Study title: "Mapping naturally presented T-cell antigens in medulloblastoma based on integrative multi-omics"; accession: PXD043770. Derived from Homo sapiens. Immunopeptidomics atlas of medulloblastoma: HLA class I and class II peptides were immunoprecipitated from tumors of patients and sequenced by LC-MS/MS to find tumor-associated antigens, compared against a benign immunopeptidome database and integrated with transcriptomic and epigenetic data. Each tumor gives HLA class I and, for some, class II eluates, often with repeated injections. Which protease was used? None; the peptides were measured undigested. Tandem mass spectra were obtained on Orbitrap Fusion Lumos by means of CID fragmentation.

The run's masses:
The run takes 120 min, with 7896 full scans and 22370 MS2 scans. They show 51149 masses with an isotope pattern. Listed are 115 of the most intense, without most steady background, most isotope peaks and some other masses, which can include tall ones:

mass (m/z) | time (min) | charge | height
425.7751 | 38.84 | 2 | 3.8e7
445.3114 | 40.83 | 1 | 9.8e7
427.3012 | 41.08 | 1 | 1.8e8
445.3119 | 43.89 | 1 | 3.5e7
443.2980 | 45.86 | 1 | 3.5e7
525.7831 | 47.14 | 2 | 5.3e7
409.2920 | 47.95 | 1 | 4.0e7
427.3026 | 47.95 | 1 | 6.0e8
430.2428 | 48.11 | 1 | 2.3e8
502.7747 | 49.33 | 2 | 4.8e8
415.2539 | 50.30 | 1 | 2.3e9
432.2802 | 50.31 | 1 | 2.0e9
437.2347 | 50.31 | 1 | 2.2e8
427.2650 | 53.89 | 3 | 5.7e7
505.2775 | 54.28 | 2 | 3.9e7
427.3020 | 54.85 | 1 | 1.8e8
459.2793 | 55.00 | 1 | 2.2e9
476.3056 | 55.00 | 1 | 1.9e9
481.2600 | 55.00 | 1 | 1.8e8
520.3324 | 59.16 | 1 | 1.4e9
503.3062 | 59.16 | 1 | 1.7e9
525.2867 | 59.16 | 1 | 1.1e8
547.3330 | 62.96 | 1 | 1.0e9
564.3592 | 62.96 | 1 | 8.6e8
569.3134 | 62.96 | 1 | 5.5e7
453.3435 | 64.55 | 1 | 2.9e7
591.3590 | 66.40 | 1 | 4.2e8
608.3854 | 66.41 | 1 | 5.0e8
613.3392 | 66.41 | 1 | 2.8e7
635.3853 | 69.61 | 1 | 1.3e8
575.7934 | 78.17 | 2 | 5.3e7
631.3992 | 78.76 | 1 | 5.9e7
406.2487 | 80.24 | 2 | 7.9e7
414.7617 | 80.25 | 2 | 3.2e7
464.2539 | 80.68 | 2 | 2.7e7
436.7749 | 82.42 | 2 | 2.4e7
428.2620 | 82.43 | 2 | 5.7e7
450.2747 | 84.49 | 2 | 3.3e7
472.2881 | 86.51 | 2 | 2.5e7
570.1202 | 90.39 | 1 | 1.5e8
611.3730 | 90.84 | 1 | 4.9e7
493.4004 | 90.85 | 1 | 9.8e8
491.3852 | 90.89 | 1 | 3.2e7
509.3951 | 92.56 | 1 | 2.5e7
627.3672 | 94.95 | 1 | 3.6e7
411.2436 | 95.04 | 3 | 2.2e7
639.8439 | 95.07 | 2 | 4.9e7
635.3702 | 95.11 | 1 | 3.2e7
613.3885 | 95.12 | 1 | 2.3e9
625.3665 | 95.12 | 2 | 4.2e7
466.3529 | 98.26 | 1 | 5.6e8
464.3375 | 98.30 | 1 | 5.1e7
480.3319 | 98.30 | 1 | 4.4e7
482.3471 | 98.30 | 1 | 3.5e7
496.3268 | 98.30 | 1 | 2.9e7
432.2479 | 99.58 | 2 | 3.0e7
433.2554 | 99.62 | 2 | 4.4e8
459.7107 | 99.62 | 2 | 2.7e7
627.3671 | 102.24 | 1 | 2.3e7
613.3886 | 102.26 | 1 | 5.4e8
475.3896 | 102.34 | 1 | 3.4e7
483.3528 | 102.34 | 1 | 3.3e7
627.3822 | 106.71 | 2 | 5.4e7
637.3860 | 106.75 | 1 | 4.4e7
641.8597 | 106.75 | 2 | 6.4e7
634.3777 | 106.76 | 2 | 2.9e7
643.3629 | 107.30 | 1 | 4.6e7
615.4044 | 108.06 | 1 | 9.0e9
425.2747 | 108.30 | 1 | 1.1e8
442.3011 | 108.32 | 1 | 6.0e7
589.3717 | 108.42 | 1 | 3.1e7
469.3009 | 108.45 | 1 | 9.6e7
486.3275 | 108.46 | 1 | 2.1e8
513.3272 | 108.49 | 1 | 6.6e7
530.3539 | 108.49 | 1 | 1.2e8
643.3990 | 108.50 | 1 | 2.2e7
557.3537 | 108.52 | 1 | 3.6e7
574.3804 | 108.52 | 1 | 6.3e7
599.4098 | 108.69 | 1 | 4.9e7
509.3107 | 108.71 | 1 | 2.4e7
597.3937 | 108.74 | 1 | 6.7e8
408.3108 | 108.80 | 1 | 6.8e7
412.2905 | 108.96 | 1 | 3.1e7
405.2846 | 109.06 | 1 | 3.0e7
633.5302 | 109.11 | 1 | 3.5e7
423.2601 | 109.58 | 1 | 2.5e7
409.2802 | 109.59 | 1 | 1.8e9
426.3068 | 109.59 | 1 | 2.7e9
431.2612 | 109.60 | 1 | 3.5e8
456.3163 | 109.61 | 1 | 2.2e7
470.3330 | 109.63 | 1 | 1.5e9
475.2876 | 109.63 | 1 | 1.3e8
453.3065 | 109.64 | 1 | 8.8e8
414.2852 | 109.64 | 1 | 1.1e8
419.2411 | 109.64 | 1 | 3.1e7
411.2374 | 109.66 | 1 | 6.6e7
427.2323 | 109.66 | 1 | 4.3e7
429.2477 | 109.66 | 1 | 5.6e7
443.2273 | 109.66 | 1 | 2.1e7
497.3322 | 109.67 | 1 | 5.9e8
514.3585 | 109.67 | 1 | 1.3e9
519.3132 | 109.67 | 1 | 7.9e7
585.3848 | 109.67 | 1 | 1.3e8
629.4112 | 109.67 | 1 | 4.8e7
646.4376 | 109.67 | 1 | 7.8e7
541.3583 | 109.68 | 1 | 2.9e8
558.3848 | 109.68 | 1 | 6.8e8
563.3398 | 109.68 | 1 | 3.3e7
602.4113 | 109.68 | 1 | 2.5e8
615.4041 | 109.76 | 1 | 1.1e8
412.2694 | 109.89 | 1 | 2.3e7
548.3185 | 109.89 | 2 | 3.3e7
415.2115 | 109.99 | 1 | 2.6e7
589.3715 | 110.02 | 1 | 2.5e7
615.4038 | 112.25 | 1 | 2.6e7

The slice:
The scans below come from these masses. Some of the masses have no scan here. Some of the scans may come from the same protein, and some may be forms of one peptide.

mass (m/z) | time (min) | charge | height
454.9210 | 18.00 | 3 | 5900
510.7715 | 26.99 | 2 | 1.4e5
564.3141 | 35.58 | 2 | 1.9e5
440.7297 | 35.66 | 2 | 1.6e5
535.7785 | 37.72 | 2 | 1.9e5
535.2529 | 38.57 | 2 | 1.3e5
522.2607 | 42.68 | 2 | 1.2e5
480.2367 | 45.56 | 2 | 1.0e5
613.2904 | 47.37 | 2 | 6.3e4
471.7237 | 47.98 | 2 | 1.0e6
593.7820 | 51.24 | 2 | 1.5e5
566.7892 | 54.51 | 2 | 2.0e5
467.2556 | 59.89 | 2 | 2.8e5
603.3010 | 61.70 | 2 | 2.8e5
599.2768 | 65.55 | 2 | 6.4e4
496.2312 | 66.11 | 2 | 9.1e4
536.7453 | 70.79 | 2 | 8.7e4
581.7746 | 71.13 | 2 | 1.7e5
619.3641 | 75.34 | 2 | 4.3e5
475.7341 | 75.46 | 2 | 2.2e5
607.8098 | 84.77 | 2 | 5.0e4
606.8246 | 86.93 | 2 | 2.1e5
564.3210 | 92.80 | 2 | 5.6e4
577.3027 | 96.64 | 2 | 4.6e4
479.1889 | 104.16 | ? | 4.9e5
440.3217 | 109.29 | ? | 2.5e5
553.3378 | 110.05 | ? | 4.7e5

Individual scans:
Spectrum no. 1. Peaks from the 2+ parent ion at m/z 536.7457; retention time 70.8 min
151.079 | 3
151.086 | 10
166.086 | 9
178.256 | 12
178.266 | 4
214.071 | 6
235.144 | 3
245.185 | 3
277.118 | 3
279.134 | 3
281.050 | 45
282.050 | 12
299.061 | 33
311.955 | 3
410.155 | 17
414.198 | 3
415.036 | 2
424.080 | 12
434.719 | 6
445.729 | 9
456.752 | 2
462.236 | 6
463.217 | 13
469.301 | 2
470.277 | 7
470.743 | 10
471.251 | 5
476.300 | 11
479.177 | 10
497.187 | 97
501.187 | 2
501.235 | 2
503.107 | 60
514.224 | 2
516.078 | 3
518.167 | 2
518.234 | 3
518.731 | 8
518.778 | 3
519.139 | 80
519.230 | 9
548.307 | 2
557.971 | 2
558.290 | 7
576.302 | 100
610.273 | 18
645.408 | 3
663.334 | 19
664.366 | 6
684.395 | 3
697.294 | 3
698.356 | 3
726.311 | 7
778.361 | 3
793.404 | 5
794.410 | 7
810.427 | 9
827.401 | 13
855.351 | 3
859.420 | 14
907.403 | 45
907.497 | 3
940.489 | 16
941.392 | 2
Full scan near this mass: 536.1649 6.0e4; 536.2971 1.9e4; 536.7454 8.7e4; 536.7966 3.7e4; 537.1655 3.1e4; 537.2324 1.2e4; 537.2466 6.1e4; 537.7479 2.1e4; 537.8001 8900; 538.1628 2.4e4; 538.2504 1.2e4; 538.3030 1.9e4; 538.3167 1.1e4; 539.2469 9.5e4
Potential peptides:
#1 FVSEISDEF (very high, 99%)
From: Coatomer subunit gamma-2 (COPG2, Q9UBF2)
Labelled peaks:
y1 166.086
y3 410.155
y4 497.187
y5 610.273
b4 463.217
b5 576.302
b6 663.334
b7 778.361
b8 907.403
y2-18 277.118
y4-18 479.177
b5-18 558.290
a5 548.307

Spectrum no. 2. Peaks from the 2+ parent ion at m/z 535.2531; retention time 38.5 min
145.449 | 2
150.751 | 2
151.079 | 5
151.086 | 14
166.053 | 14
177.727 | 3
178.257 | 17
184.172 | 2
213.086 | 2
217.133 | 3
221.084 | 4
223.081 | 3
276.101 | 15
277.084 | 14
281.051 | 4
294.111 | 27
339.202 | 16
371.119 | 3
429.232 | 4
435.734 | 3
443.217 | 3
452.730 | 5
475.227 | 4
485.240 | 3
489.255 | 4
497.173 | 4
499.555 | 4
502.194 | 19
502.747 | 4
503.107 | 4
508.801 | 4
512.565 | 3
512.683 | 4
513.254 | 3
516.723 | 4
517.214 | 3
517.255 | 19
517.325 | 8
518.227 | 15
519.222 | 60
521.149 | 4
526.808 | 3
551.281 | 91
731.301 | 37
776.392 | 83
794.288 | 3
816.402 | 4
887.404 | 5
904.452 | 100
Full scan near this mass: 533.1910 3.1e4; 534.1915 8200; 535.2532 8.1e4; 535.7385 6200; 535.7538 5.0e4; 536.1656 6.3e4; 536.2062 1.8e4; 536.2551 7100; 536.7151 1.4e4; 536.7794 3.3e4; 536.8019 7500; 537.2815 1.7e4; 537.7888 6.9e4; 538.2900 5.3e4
Potential peptides:
#1 LPQPDPQQM[Oxidation] (very high, 99%)
From: Ubiquitin-like modifier-activating enzyme 7 (UBA7, P41226)
Labelled peaks:
y1 166.053
y2 294.111
y4 519.222
y6 731.301
b3 339.202
b5 551.281
b7 776.392
b8 904.452
y2-18 276.101
y2-17 277.084
y4-17 502.194
internal-PD 213.086

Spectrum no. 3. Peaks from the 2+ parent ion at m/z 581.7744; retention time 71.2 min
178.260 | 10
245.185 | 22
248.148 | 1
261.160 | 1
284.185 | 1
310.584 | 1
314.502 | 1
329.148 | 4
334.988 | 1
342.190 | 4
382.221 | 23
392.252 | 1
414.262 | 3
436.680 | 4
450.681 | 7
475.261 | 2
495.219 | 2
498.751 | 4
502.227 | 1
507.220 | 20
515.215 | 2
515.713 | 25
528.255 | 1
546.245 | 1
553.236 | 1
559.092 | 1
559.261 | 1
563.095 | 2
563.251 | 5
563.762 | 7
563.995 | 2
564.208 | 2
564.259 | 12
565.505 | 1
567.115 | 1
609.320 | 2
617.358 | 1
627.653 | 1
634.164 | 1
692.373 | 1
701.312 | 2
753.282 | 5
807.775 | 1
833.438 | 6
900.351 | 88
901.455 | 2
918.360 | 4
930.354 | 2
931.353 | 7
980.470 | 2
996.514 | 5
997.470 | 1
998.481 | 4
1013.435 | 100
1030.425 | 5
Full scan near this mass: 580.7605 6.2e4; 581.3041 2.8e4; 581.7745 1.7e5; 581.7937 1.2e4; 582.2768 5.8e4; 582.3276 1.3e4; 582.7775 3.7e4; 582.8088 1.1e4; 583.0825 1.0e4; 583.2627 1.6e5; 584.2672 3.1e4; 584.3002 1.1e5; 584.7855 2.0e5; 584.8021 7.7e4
Potential peptides:
#1 EPEDHYFLL (low, 50%)
From: Actin-related protein 3 (ACTR3, P61158), if the peptide is right
Labelled peaks:
y2 245.185
y3 392.252
y5 692.373
b7 918.360
b6-18 753.282
b7-18 900.351
b7-18(2+) 450.681
b8-18 1013.435
b8-18(2+) 507.220
internal-FL 261.160

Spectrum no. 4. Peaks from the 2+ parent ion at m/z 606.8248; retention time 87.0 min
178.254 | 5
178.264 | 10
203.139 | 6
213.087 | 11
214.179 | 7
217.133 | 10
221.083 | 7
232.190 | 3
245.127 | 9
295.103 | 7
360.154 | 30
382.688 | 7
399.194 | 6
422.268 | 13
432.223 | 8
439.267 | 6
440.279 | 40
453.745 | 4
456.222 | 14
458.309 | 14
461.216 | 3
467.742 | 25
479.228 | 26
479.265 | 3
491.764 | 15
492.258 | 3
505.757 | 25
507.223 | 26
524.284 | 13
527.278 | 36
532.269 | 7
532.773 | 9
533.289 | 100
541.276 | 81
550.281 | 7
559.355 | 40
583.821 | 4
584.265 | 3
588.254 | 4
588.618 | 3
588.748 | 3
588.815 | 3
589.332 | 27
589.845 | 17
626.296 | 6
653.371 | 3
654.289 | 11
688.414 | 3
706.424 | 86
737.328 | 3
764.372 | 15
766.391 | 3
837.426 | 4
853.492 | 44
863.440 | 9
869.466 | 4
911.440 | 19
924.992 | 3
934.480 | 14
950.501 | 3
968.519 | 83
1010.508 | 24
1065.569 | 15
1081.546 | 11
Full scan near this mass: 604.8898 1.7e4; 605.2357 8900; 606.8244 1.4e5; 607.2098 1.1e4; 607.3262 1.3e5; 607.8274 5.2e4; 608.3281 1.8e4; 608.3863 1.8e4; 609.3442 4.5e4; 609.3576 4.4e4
Potential peptides:
#1 FPDFFTRVAL (very high, 99%)
From: Myeloblastin (PRTN3, P24158)
Labelled peaks:
y2 203.139
y4 458.309
y5 559.355
y6 706.424
y7 853.492
y8 968.519
y9 1065.569
y9(2+) 533.289
b2 245.127
b3 360.154
b4 507.223
b5 654.289
b7 911.440
b7(2+) 456.222
b8 1010.508
b8(2+) 505.757
b9 1081.546
b9(2+) 541.276
y6-18 688.414
y8-18 950.501
y9-18(2+) 524.284
b6-18 737.328
b9-18(2+) 532.269
a2 217.133
a4 479.228
a5 626.296
internal-PD 213.087
internal-PDFFTR 764.372
b9-18(2+)+i 532.773

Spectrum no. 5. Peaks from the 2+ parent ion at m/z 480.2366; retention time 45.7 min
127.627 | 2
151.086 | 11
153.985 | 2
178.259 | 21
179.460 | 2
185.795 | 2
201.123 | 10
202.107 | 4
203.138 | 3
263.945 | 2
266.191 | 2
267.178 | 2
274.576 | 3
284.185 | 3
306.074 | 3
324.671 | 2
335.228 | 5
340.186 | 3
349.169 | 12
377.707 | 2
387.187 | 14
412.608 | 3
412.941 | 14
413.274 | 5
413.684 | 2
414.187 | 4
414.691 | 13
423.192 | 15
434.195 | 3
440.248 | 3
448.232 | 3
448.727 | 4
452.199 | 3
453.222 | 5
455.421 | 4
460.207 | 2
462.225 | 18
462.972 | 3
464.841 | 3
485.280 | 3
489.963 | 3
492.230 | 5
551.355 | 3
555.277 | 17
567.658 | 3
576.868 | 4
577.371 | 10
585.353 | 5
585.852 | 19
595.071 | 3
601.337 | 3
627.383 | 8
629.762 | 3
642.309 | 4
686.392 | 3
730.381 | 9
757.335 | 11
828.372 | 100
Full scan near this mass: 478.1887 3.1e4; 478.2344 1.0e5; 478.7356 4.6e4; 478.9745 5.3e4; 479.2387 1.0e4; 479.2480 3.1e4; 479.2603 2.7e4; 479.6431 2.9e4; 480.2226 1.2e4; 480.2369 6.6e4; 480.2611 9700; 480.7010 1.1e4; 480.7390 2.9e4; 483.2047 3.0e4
Potential peptides:
#1 LPEQSSDAL (very high, 99%)
From: Tumor necrosis factor ligand superfamily member 13 (TNFSF13, O75888)
Labelled peaks:
y2 203.138
y5 492.230
b3 340.186
b5 555.277
b6 642.309
b7 757.335
b8 828.372
y4-18 387.187

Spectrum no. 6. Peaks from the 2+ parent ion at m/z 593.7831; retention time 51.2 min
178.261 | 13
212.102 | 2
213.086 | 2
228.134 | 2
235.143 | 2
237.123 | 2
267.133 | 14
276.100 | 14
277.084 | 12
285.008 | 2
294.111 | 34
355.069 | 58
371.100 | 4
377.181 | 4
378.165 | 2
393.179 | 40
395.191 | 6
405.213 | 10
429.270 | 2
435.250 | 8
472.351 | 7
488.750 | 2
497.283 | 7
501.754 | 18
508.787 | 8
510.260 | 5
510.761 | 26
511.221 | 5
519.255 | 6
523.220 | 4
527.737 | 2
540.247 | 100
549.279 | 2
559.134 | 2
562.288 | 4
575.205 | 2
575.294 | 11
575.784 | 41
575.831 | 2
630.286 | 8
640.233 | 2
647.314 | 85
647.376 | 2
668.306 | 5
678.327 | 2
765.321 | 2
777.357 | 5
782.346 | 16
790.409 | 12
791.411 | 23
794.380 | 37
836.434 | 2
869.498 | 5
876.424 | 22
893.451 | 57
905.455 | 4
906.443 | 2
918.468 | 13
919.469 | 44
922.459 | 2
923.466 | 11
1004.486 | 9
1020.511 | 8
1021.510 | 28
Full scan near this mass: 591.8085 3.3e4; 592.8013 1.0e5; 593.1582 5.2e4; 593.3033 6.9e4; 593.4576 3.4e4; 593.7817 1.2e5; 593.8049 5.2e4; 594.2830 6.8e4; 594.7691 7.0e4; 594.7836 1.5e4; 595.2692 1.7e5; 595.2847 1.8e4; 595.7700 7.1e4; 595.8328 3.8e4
Potential peptides:
#1 IYQNQFVQM[Oxidation] (very high, 99%)
From: Platelet glycoprotein 4 (CD36, P16671)
Labelled peaks:
y2 294.111
y3 393.179
y4 540.247
y5 668.306
y6 782.346
b3 405.213
b4 519.255
b5 647.314
b6 794.380
b7 893.451
b8 1021.510
y2-18 276.100
y2-17 277.084
y4-17 523.220
y6-17 765.321
b5-17 630.286
b6-17 777.357
b7-17 876.424
b8-17 1004.486
internal-VQ 228.134
Probable co-eluting peptide: VYERELQTF, 2+, precursor 592.80. Ions: y2 267.133, y3 395.191, b6 790.409, b7 918.468, y7 922.459

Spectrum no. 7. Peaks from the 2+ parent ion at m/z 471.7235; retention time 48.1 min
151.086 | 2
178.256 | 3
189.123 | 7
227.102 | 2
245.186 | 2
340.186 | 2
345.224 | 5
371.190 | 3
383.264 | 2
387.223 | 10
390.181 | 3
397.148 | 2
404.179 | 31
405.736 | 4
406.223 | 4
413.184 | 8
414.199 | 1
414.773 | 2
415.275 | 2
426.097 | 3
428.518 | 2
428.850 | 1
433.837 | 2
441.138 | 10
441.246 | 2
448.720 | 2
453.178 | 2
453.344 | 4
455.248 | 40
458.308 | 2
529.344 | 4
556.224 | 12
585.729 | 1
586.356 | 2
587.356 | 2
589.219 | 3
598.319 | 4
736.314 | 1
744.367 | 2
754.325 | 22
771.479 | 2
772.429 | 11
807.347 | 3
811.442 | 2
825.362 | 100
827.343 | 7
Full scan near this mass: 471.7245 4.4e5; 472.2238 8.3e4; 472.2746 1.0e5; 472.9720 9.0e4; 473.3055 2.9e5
Potential peptides:
#1 LPDDDPTAV (high, 90%)
From: Coatomer subunit gamma-2 (COPG2, Q9UBF2)
Labelled peaks:
y2 189.123
y4 387.223
b5 556.224
b7 754.325
b8 825.362
b7-18 736.314
b8-18 807.347

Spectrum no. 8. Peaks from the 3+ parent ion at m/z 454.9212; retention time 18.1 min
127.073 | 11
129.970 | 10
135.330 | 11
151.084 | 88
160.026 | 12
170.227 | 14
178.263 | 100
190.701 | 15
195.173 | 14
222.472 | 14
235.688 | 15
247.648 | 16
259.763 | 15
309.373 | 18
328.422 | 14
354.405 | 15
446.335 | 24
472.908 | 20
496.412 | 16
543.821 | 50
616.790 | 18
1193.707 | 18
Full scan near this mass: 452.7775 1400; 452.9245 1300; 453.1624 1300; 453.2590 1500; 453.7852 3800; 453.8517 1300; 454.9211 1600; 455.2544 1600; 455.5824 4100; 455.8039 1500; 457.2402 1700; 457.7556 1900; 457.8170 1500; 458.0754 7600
Potential peptides: unidentified

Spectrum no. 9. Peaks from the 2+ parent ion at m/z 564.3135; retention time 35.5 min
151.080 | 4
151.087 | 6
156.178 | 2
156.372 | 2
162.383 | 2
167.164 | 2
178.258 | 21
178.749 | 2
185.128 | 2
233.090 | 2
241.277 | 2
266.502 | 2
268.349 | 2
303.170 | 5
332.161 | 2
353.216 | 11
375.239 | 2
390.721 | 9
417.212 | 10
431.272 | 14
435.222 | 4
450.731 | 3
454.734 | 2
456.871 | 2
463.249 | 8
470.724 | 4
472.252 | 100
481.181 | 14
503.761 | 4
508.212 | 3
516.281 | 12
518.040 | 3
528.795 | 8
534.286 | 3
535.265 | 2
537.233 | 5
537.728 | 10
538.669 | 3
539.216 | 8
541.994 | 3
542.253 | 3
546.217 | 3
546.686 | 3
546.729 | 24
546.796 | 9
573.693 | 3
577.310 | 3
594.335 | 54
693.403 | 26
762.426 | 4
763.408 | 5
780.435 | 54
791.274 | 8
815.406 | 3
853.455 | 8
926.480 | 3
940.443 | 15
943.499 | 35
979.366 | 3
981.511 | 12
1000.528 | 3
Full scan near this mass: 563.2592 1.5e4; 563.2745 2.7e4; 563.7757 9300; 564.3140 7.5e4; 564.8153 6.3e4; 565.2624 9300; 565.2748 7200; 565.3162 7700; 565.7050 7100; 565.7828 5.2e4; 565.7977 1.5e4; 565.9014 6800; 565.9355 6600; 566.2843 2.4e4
Potential peptides:
#1 ALYSVYRQK (very high, 99%)
From: Mitochondrial ubiquitin ligase activator of NFKB 1 (MUL1, Q969V5)
Labelled peaks:
y3 431.272
y4 594.335
y5 693.403
y6 780.435
y6(2+) 390.721
y7 943.499
y7(2+) 472.252
y8(2+) 528.795
b2 185.128
b4 435.222
b5 534.286
b7 853.455
b8 981.511
y4-17 577.310
y6-18 762.426
y6-17 763.408
y7-17 926.480
y7-18(2+) 463.249
b4-18 417.212
b5-18 516.281

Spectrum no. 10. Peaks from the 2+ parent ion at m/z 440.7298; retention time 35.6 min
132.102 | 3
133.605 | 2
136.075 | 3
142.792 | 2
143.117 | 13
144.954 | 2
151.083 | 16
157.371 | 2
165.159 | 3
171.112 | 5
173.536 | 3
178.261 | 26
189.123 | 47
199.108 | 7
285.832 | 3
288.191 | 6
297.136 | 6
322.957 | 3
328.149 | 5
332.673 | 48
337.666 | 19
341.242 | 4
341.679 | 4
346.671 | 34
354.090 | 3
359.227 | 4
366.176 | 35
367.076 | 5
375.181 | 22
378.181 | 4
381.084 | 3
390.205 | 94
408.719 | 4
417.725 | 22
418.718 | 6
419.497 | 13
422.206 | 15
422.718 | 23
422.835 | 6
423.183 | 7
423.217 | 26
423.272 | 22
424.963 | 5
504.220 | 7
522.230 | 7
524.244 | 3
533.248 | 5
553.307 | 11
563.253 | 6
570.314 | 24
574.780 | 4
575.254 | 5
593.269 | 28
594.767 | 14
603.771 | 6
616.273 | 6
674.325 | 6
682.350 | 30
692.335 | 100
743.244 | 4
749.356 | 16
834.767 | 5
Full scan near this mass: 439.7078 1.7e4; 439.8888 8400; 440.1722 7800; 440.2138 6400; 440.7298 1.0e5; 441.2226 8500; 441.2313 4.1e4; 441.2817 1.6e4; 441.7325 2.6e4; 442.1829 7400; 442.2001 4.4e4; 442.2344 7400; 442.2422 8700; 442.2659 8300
Potential peptides:
#1 TPEGHAVGL (very high, 99%)
From: DNA-directed RNA polymerase II subunit RPB2 (POLR2B, P30876)
Labelled peaks:
y1 132.102
y2 189.123
y3 288.191
y4 359.227
y6 553.307
y7 682.350
y7(2+) 341.679
y8(2+) 390.205
b2 199.108
b3 328.149
b5 522.230
b6 593.269
b6(2+) 297.136
b7 692.335
b7(2+) 346.671
b8 749.356
b8(2+) 375.181
y7-18(2+) 332.673
b5-18 504.220
b6-18 575.254
b7-18 674.325
b7-18(2+) 337.666
b8-18(2+) 366.176
a2 171.112

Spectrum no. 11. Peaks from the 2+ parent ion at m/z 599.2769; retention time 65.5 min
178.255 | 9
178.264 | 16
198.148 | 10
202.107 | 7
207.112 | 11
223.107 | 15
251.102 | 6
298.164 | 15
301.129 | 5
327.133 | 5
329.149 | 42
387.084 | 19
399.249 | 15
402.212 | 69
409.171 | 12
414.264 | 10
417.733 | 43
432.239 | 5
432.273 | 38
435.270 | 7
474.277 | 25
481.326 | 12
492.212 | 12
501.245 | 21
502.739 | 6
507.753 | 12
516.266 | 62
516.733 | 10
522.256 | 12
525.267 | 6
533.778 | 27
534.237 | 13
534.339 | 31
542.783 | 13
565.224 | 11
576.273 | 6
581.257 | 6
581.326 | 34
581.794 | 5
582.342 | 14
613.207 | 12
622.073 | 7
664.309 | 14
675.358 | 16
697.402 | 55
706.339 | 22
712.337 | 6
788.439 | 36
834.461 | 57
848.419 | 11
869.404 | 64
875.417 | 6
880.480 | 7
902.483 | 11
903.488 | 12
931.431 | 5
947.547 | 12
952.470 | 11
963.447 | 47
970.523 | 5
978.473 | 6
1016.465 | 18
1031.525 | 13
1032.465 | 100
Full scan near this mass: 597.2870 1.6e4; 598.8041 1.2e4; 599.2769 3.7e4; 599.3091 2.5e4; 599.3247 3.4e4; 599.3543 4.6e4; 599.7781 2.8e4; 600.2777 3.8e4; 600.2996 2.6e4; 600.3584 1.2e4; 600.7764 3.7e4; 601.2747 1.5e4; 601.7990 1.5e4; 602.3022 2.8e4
Potential peptides:
#1 AYDDKIYYF (very high, 98%)
From: Semaphorin-7A (SEMA7A, O75326)
Labelled peaks:
y2 329.149
y3 492.212
y6 848.419
y7 963.447
b6 706.339
b7 869.404
b8 1032.465
b8(2+) 516.733
a2 207.112
Probable co-eluting peptide: SYIHYVFRL, 2+, precursor 599.32. Ions: b2 251.102, y3 435.270, b4 501.245, y4 534.339, b5 664.309, y5 697.402, y6 834.461, y7 947.547

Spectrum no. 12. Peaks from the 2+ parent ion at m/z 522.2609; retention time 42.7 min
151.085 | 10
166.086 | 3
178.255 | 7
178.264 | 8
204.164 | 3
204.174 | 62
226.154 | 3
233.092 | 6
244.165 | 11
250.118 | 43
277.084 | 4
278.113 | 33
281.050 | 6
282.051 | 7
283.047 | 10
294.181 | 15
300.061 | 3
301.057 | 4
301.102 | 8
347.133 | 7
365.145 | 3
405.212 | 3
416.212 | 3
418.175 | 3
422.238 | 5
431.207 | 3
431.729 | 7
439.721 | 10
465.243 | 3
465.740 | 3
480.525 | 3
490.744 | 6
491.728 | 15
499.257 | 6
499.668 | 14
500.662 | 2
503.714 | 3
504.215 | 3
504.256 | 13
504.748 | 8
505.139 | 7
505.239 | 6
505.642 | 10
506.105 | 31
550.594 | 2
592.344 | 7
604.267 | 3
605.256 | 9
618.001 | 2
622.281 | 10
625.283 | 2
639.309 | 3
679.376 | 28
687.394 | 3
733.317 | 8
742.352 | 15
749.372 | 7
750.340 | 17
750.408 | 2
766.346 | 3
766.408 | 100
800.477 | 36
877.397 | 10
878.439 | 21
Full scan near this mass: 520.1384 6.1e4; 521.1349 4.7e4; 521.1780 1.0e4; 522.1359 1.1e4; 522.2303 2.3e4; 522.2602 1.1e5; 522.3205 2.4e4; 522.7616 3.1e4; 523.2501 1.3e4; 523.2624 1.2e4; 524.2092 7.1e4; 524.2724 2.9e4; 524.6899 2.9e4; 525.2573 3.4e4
Potential peptides:
#1 NYSSAVQKF (very high, 99%)
From: Oligophrenin-1 (OPHN1, O60890)
Labelled peaks:
y1 166.086
y2 294.181
y3 422.238
y5 592.344
y6 679.376
y7 766.408
y8(2+) 465.243
b2 278.113
b3 365.145
b6 622.281
b7 750.340
b8 878.439
b8(2+) 439.721
y3-17 405.212
b3-18 347.133
b6-18 604.267
b6-17 605.256
b7-17 733.317
b8-17(2+) 431.207
a2 250.118

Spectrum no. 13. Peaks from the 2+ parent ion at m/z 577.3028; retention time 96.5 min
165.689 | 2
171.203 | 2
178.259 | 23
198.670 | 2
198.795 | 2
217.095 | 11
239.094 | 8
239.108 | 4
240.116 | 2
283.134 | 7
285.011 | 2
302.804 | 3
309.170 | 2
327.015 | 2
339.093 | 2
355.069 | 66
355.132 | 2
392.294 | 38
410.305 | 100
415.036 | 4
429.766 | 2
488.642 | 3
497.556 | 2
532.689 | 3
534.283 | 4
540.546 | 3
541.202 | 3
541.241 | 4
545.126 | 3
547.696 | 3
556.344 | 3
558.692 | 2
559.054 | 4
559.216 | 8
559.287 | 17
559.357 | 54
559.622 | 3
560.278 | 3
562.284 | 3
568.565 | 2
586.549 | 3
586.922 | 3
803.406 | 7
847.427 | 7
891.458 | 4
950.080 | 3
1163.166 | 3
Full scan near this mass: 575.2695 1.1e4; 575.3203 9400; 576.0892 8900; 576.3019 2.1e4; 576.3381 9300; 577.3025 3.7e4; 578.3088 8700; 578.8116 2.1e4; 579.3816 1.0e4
Potential peptides: no confident match

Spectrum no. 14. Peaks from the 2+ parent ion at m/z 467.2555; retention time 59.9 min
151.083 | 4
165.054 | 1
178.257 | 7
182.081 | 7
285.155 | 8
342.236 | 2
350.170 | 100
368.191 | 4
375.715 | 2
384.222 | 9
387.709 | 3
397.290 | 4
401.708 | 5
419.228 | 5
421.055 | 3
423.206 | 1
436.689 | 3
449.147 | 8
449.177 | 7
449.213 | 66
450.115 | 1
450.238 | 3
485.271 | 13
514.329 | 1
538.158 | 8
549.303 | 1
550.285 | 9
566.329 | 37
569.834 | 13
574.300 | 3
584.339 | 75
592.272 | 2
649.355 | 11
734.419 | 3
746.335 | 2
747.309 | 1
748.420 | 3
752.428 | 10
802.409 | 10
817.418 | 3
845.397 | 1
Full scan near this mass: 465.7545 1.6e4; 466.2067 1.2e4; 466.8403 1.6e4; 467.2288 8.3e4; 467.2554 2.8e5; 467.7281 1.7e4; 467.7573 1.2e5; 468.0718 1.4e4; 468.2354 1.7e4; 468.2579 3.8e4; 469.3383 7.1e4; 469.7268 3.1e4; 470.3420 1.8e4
Potential peptides:
#1 NAVVTVPAY (very high, 99%)
From: Heat shock cognate 71 kDa protein (HSPA8, P11142)
Labelled peaks:
y1 182.081
y3 350.170
y5 550.285
y6 649.355
y7 748.420
b3 285.155
b4 384.222
b5 485.271
b6 584.339
b8 752.428
b6-18 566.329
b8-18 734.419

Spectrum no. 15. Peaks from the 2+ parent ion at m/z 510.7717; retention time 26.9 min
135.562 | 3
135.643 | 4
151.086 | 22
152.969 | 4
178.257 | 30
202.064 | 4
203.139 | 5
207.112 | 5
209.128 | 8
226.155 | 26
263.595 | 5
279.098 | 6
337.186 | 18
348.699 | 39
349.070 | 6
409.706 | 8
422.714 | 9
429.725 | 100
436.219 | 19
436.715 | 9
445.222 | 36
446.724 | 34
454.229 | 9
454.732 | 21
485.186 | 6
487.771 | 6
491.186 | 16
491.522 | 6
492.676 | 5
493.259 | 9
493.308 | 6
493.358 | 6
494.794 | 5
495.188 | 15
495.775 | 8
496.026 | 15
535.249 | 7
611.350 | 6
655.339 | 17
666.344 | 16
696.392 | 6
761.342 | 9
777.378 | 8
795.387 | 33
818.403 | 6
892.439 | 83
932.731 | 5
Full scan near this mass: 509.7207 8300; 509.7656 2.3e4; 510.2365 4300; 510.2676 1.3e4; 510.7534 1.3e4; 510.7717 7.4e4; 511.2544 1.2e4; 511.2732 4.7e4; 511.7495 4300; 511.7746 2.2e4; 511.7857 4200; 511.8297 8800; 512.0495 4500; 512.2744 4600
Potential peptides:
#1 KPEGKDYAL (very high, 99%)
From: Histone-binding protein RBBP7 (RBBP7, Q16576)
Labelled peaks:
y2 203.139
y6 666.344
y7 795.387
y8 892.439
y8(2+) 446.724
b2 226.155
b6 655.339
b7 818.403
b7(2+) 409.706
b8(2+) 445.222
y7-18 777.378
b2-17 209.128
b3-18 337.186
b8-18(2+) 436.219
b8-17(2+) 436.715
internal-DY 279.098

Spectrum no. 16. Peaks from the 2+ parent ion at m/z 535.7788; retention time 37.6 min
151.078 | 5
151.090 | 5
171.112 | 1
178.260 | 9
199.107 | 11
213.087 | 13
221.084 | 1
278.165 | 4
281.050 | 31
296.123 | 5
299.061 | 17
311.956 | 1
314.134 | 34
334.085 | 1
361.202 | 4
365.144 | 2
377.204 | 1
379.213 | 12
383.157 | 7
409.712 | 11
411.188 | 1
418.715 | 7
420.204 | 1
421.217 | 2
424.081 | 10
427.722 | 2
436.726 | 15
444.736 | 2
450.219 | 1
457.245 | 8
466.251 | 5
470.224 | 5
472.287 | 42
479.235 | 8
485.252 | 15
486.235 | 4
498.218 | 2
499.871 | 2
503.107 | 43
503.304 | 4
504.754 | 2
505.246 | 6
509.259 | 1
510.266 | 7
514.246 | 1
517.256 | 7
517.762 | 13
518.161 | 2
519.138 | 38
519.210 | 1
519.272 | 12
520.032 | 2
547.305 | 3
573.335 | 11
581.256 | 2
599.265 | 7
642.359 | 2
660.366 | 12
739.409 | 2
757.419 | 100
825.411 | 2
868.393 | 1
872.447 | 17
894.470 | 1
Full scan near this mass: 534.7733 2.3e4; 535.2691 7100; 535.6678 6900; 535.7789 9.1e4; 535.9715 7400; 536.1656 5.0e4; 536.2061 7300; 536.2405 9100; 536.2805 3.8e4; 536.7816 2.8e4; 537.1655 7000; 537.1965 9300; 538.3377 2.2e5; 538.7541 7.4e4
Potential peptides:
#1 TPDPSTPSRL (very high, 99%)
From: tRNA (34-2'-O)-methyltransferase regulator WDR6 (WDR6, Q9NNW5)
Labelled peaks:
y4 472.287
y5 573.335
y6 660.366
y7 757.419
y7(2+) 379.213
y8 872.447
y8(2+) 436.726
y9(2+) 485.252
b2 199.107
b3 314.134
b4 411.188
b5 498.218
b6 599.265
b9(2+) 470.224
y5-18(2+) 278.165
y6-18 642.359
y7-18 739.409
y8-18(2+) 427.722
b3-18 296.123
b6-18 581.256
a2 171.112
internal-PD 213.087

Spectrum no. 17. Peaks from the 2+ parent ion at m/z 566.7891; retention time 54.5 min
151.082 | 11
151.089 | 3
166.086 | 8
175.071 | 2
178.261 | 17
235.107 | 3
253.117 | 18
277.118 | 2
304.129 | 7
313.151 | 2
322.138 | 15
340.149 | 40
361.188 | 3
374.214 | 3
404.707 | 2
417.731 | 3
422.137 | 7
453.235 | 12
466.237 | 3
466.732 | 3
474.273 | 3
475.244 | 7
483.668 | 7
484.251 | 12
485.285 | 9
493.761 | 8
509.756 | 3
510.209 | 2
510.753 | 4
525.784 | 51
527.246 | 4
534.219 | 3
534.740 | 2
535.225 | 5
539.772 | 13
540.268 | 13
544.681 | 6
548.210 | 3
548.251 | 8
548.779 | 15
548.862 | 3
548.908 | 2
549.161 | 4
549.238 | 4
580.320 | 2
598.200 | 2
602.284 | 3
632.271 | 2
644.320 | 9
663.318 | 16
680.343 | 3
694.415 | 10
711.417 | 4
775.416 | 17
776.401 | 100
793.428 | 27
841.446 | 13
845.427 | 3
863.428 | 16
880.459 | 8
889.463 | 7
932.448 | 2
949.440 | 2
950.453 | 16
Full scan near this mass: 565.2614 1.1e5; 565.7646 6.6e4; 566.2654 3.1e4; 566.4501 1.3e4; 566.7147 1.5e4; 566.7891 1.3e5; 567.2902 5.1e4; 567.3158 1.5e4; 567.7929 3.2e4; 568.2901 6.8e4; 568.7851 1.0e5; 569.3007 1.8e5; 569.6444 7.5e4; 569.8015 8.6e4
Potential peptides:
#1 QYM[Oxidation]KIISSF (very high, 99%)
From: Heat shock 70 kDa protein 4 (HSPA4, P34932)
Labelled peaks:
y1 166.086
y2 253.117
y3 340.149
y4 453.235
y6 694.415
y7 841.446
b5 680.343
b6 793.428
b7 880.459
b8(2+) 484.251
y2-18 235.107
y3-18 322.138
y8-18(2+) 493.761
b3-17 422.137
b5-17 663.318
b6-18 775.416
b6-17 776.401
b7-17 863.428
b8-17 950.453
b8-18(2+) 475.244
internal-SS 175.071

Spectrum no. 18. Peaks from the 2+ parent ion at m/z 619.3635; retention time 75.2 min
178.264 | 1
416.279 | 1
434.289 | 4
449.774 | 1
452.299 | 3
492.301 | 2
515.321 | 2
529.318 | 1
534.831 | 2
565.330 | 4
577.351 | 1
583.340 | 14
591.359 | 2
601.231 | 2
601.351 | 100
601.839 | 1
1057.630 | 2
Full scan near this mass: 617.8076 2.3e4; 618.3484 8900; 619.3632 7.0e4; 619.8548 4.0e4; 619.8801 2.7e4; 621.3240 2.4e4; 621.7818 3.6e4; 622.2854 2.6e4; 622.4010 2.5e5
Potential peptides: not identified

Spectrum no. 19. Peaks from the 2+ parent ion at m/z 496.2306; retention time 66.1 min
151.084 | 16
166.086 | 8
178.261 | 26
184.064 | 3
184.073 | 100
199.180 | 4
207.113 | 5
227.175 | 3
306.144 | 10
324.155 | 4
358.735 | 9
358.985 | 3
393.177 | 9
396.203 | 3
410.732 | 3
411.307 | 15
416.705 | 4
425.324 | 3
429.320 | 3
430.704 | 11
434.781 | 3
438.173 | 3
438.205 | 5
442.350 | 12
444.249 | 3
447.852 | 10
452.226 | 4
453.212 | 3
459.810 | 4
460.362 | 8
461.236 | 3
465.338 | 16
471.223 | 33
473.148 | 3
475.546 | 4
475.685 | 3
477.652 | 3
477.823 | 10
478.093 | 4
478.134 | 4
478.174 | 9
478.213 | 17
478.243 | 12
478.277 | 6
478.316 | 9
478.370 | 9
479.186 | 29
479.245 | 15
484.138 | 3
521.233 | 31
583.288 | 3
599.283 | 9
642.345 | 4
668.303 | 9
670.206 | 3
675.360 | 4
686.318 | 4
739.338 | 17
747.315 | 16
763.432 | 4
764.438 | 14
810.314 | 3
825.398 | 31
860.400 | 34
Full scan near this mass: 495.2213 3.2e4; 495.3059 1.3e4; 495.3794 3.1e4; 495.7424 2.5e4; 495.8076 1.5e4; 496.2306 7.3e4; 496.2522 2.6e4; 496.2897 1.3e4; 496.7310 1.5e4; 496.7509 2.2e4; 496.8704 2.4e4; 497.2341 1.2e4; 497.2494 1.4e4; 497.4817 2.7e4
Potential peptides:
#1 AYASQFGTF (very high, 99%)
From: Myotubularin-related protein 9 (MTMR9, Q96QG7)
Labelled peaks:
y1 166.086
y3 324.155
y4 471.223
y5 599.283
y6 686.318
b3 306.144
b4 393.177
b5 521.233
b6 668.303
y4-18 453.212
y7-18 739.338
a2 207.113

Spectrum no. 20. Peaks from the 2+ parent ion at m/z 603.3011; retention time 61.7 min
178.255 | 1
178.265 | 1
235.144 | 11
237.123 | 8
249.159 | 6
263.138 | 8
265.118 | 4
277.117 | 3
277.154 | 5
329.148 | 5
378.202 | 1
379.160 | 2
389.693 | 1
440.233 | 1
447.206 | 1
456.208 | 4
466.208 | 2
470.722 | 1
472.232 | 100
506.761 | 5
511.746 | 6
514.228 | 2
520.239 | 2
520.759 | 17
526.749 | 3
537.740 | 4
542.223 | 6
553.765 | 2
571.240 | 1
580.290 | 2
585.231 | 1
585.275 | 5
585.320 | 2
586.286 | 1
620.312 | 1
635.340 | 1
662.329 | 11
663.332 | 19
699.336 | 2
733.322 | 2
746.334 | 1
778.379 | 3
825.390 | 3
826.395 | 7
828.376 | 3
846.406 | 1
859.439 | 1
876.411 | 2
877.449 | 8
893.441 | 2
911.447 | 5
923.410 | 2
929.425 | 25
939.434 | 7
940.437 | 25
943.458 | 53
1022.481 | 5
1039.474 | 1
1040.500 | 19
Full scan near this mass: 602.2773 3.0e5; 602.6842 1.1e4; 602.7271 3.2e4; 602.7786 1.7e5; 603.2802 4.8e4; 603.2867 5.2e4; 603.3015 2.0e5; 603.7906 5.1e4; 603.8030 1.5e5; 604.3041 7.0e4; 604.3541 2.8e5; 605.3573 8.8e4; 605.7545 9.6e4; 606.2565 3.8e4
Potential peptides:
#1 VYPLM[Oxidation]KEYF (very high, 99%)
From: Tuftelin-interacting protein 11 (TFIP11, Q9UBB9)
Labelled peaks:
y2 329.148
y4 586.286
y5 733.322
y6 846.406
y7 943.458
y7(2+) 472.232
y8(2+) 553.765
b2 263.138
b5 620.312
b7 877.449
b8(2+) 520.759
y7-64(2+) 440.233
b7-18 859.439
a2 235.144
internal-PLM[Oxidation]KEY 778.379
Probable co-eluting peptide: LYTEKFEEF, 2+, precursor 603.29. Ions: b2 277.154, b3 378.202, y4 571.240, b5 635.340, y5 699.336, y6 828.376, b7 911.447, y7 929.425

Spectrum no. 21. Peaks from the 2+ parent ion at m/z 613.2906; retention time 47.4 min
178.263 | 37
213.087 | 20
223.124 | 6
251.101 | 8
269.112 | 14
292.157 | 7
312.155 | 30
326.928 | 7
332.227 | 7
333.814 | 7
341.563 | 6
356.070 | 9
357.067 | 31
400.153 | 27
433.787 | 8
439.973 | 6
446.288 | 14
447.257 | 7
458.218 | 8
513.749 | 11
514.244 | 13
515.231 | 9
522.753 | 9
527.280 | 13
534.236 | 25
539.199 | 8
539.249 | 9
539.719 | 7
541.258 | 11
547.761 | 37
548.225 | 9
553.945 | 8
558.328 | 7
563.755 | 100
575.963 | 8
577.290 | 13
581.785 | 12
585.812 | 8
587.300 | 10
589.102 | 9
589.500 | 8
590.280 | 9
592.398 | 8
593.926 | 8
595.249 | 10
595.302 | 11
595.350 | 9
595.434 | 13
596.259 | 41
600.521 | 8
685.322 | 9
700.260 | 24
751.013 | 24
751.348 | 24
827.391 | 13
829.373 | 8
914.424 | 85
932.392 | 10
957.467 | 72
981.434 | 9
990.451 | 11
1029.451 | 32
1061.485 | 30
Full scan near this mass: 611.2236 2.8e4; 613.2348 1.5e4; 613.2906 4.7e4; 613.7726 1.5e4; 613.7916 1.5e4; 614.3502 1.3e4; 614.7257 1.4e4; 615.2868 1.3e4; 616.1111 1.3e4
Potential peptides:
#1 VPDPEFSGKSY (very high, 99%)
From: Sortilin-related receptor (SORL1, Q92673)
Labelled peaks:
y2 269.112
y5 541.258
y8 914.424
y9 1029.451
y9(2+) 515.231
y10(2+) 563.755
b3 312.155
b6 685.322
b8 829.373
b9 957.467
b10(2+) 522.753
y2-18 251.101
b10-18(2+) 513.749
b10-17(2+) 514.244

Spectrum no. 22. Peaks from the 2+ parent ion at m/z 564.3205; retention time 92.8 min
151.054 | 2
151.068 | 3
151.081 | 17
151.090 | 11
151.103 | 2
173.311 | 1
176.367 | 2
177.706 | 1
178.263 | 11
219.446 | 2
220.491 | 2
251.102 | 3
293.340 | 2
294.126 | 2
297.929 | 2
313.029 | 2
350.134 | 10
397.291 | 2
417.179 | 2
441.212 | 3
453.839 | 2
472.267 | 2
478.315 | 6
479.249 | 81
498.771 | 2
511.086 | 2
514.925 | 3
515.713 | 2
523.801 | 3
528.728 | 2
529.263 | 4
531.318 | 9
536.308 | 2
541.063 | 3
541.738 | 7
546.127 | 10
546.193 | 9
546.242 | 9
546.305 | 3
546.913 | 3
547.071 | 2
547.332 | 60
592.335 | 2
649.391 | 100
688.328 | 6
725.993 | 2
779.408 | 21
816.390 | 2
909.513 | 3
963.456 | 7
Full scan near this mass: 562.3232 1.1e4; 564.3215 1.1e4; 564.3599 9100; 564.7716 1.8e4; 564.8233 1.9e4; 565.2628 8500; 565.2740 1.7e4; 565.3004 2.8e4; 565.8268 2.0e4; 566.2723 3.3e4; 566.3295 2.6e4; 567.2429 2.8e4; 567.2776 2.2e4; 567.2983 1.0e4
Potential peptides:
#1 LPDPLIPYSL (high, 85%)
From: Rho GTPase-activating protein 5 (ARHGAP5, Q13017)
Labelled peaks:
y4 479.249
y5 592.335
b5 536.308
b6 649.391
b8 909.513
internal-YS 251.102

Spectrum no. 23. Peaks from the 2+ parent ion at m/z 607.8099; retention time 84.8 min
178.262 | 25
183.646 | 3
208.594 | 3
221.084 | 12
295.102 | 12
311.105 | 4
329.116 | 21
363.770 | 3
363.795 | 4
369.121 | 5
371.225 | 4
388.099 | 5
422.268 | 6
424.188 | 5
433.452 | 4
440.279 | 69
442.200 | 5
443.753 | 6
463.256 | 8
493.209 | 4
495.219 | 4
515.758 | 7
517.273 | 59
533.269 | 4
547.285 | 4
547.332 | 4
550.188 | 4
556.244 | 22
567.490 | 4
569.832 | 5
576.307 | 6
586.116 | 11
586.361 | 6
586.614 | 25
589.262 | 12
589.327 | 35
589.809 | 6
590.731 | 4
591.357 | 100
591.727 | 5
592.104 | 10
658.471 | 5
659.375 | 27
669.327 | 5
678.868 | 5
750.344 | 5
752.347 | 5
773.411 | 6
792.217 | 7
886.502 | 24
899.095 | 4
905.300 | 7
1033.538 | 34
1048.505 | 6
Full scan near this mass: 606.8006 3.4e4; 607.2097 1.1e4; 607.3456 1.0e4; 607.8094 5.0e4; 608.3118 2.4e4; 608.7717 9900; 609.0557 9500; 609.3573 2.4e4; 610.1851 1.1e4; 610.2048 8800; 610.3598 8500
Potential peptides:
#1 TPFTVINIM[Oxidation]Y (very high, 99%)
From: Mitochondrial outer membrane protein SLC25A46 (SLC25A46, Q96AG3)
Labelled peaks:
y2 329.116
y3 442.200
y4 556.244
y5 669.327
b6 659.375
b7 773.411
b8 886.502
b9 1033.538
y2-18 311.105
y3-18 424.188

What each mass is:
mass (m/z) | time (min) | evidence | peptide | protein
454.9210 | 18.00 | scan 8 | unassigned | -
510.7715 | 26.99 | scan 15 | KPEGKDYAL | RBBP7
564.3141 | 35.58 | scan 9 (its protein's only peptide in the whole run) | ALYSVYRQK | MUL1 (rests on one peptide)
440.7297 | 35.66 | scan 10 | TPEGHAVGL | POLR2B
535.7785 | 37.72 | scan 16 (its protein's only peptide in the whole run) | TPDPSTPSRL | WDR6 (rests on one peptide)
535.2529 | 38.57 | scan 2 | LPQPDPQQM[Oxidation] | UBA7
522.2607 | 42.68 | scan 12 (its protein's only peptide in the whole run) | NYSSAVQKF | OPHN1 (rests on one peptide)
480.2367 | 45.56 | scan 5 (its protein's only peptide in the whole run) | LPEQSSDAL | TNFSF13 (rests on one peptide)
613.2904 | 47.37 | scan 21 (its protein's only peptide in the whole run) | VPDPEFSGKSY | SORL1 (rests on one peptide)
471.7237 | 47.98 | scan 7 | LPDDDPTAV | COPG2
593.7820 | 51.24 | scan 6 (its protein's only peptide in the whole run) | IYQNQFVQM[Oxidation] | CD36 (rests on one peptide)
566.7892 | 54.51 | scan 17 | QYM[Oxidation]KIISSF | HSPA4
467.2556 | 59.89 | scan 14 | NAVVTVPAY | HSPA8
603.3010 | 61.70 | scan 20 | VYPLM[Oxidation]KEYF | TFIP11
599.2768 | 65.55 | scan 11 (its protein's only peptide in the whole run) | AYDDKIYYF | SEMA7A (rests on one peptide)
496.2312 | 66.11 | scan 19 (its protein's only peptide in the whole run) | AYASQFGTF | MTMR9 (rests on one peptide)
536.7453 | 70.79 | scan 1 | FVSEISDEF | COPG2
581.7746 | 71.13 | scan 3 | EPEDHYFLL (only a guess) | ACTR3, if the peptide is right
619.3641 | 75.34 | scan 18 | unassigned | -
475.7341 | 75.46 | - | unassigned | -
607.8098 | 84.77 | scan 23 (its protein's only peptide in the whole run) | TPFTVINIM[Oxidation]Y | SLC25A46 (rests on one peptide)
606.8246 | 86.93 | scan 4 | FPDFFTRVAL | PRTN3
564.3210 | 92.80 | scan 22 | LPDPLIPYSL | ARHGAP5
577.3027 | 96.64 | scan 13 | unassigned | -
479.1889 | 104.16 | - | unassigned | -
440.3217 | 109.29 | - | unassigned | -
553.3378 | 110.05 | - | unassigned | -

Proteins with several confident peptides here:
- Scans 1 and 7: 2 peptides of Coatomer subunit gamma-2 (COPG2, Q9UBF2). These scans cover residues 367-375 and 709-717 of its 871 residues.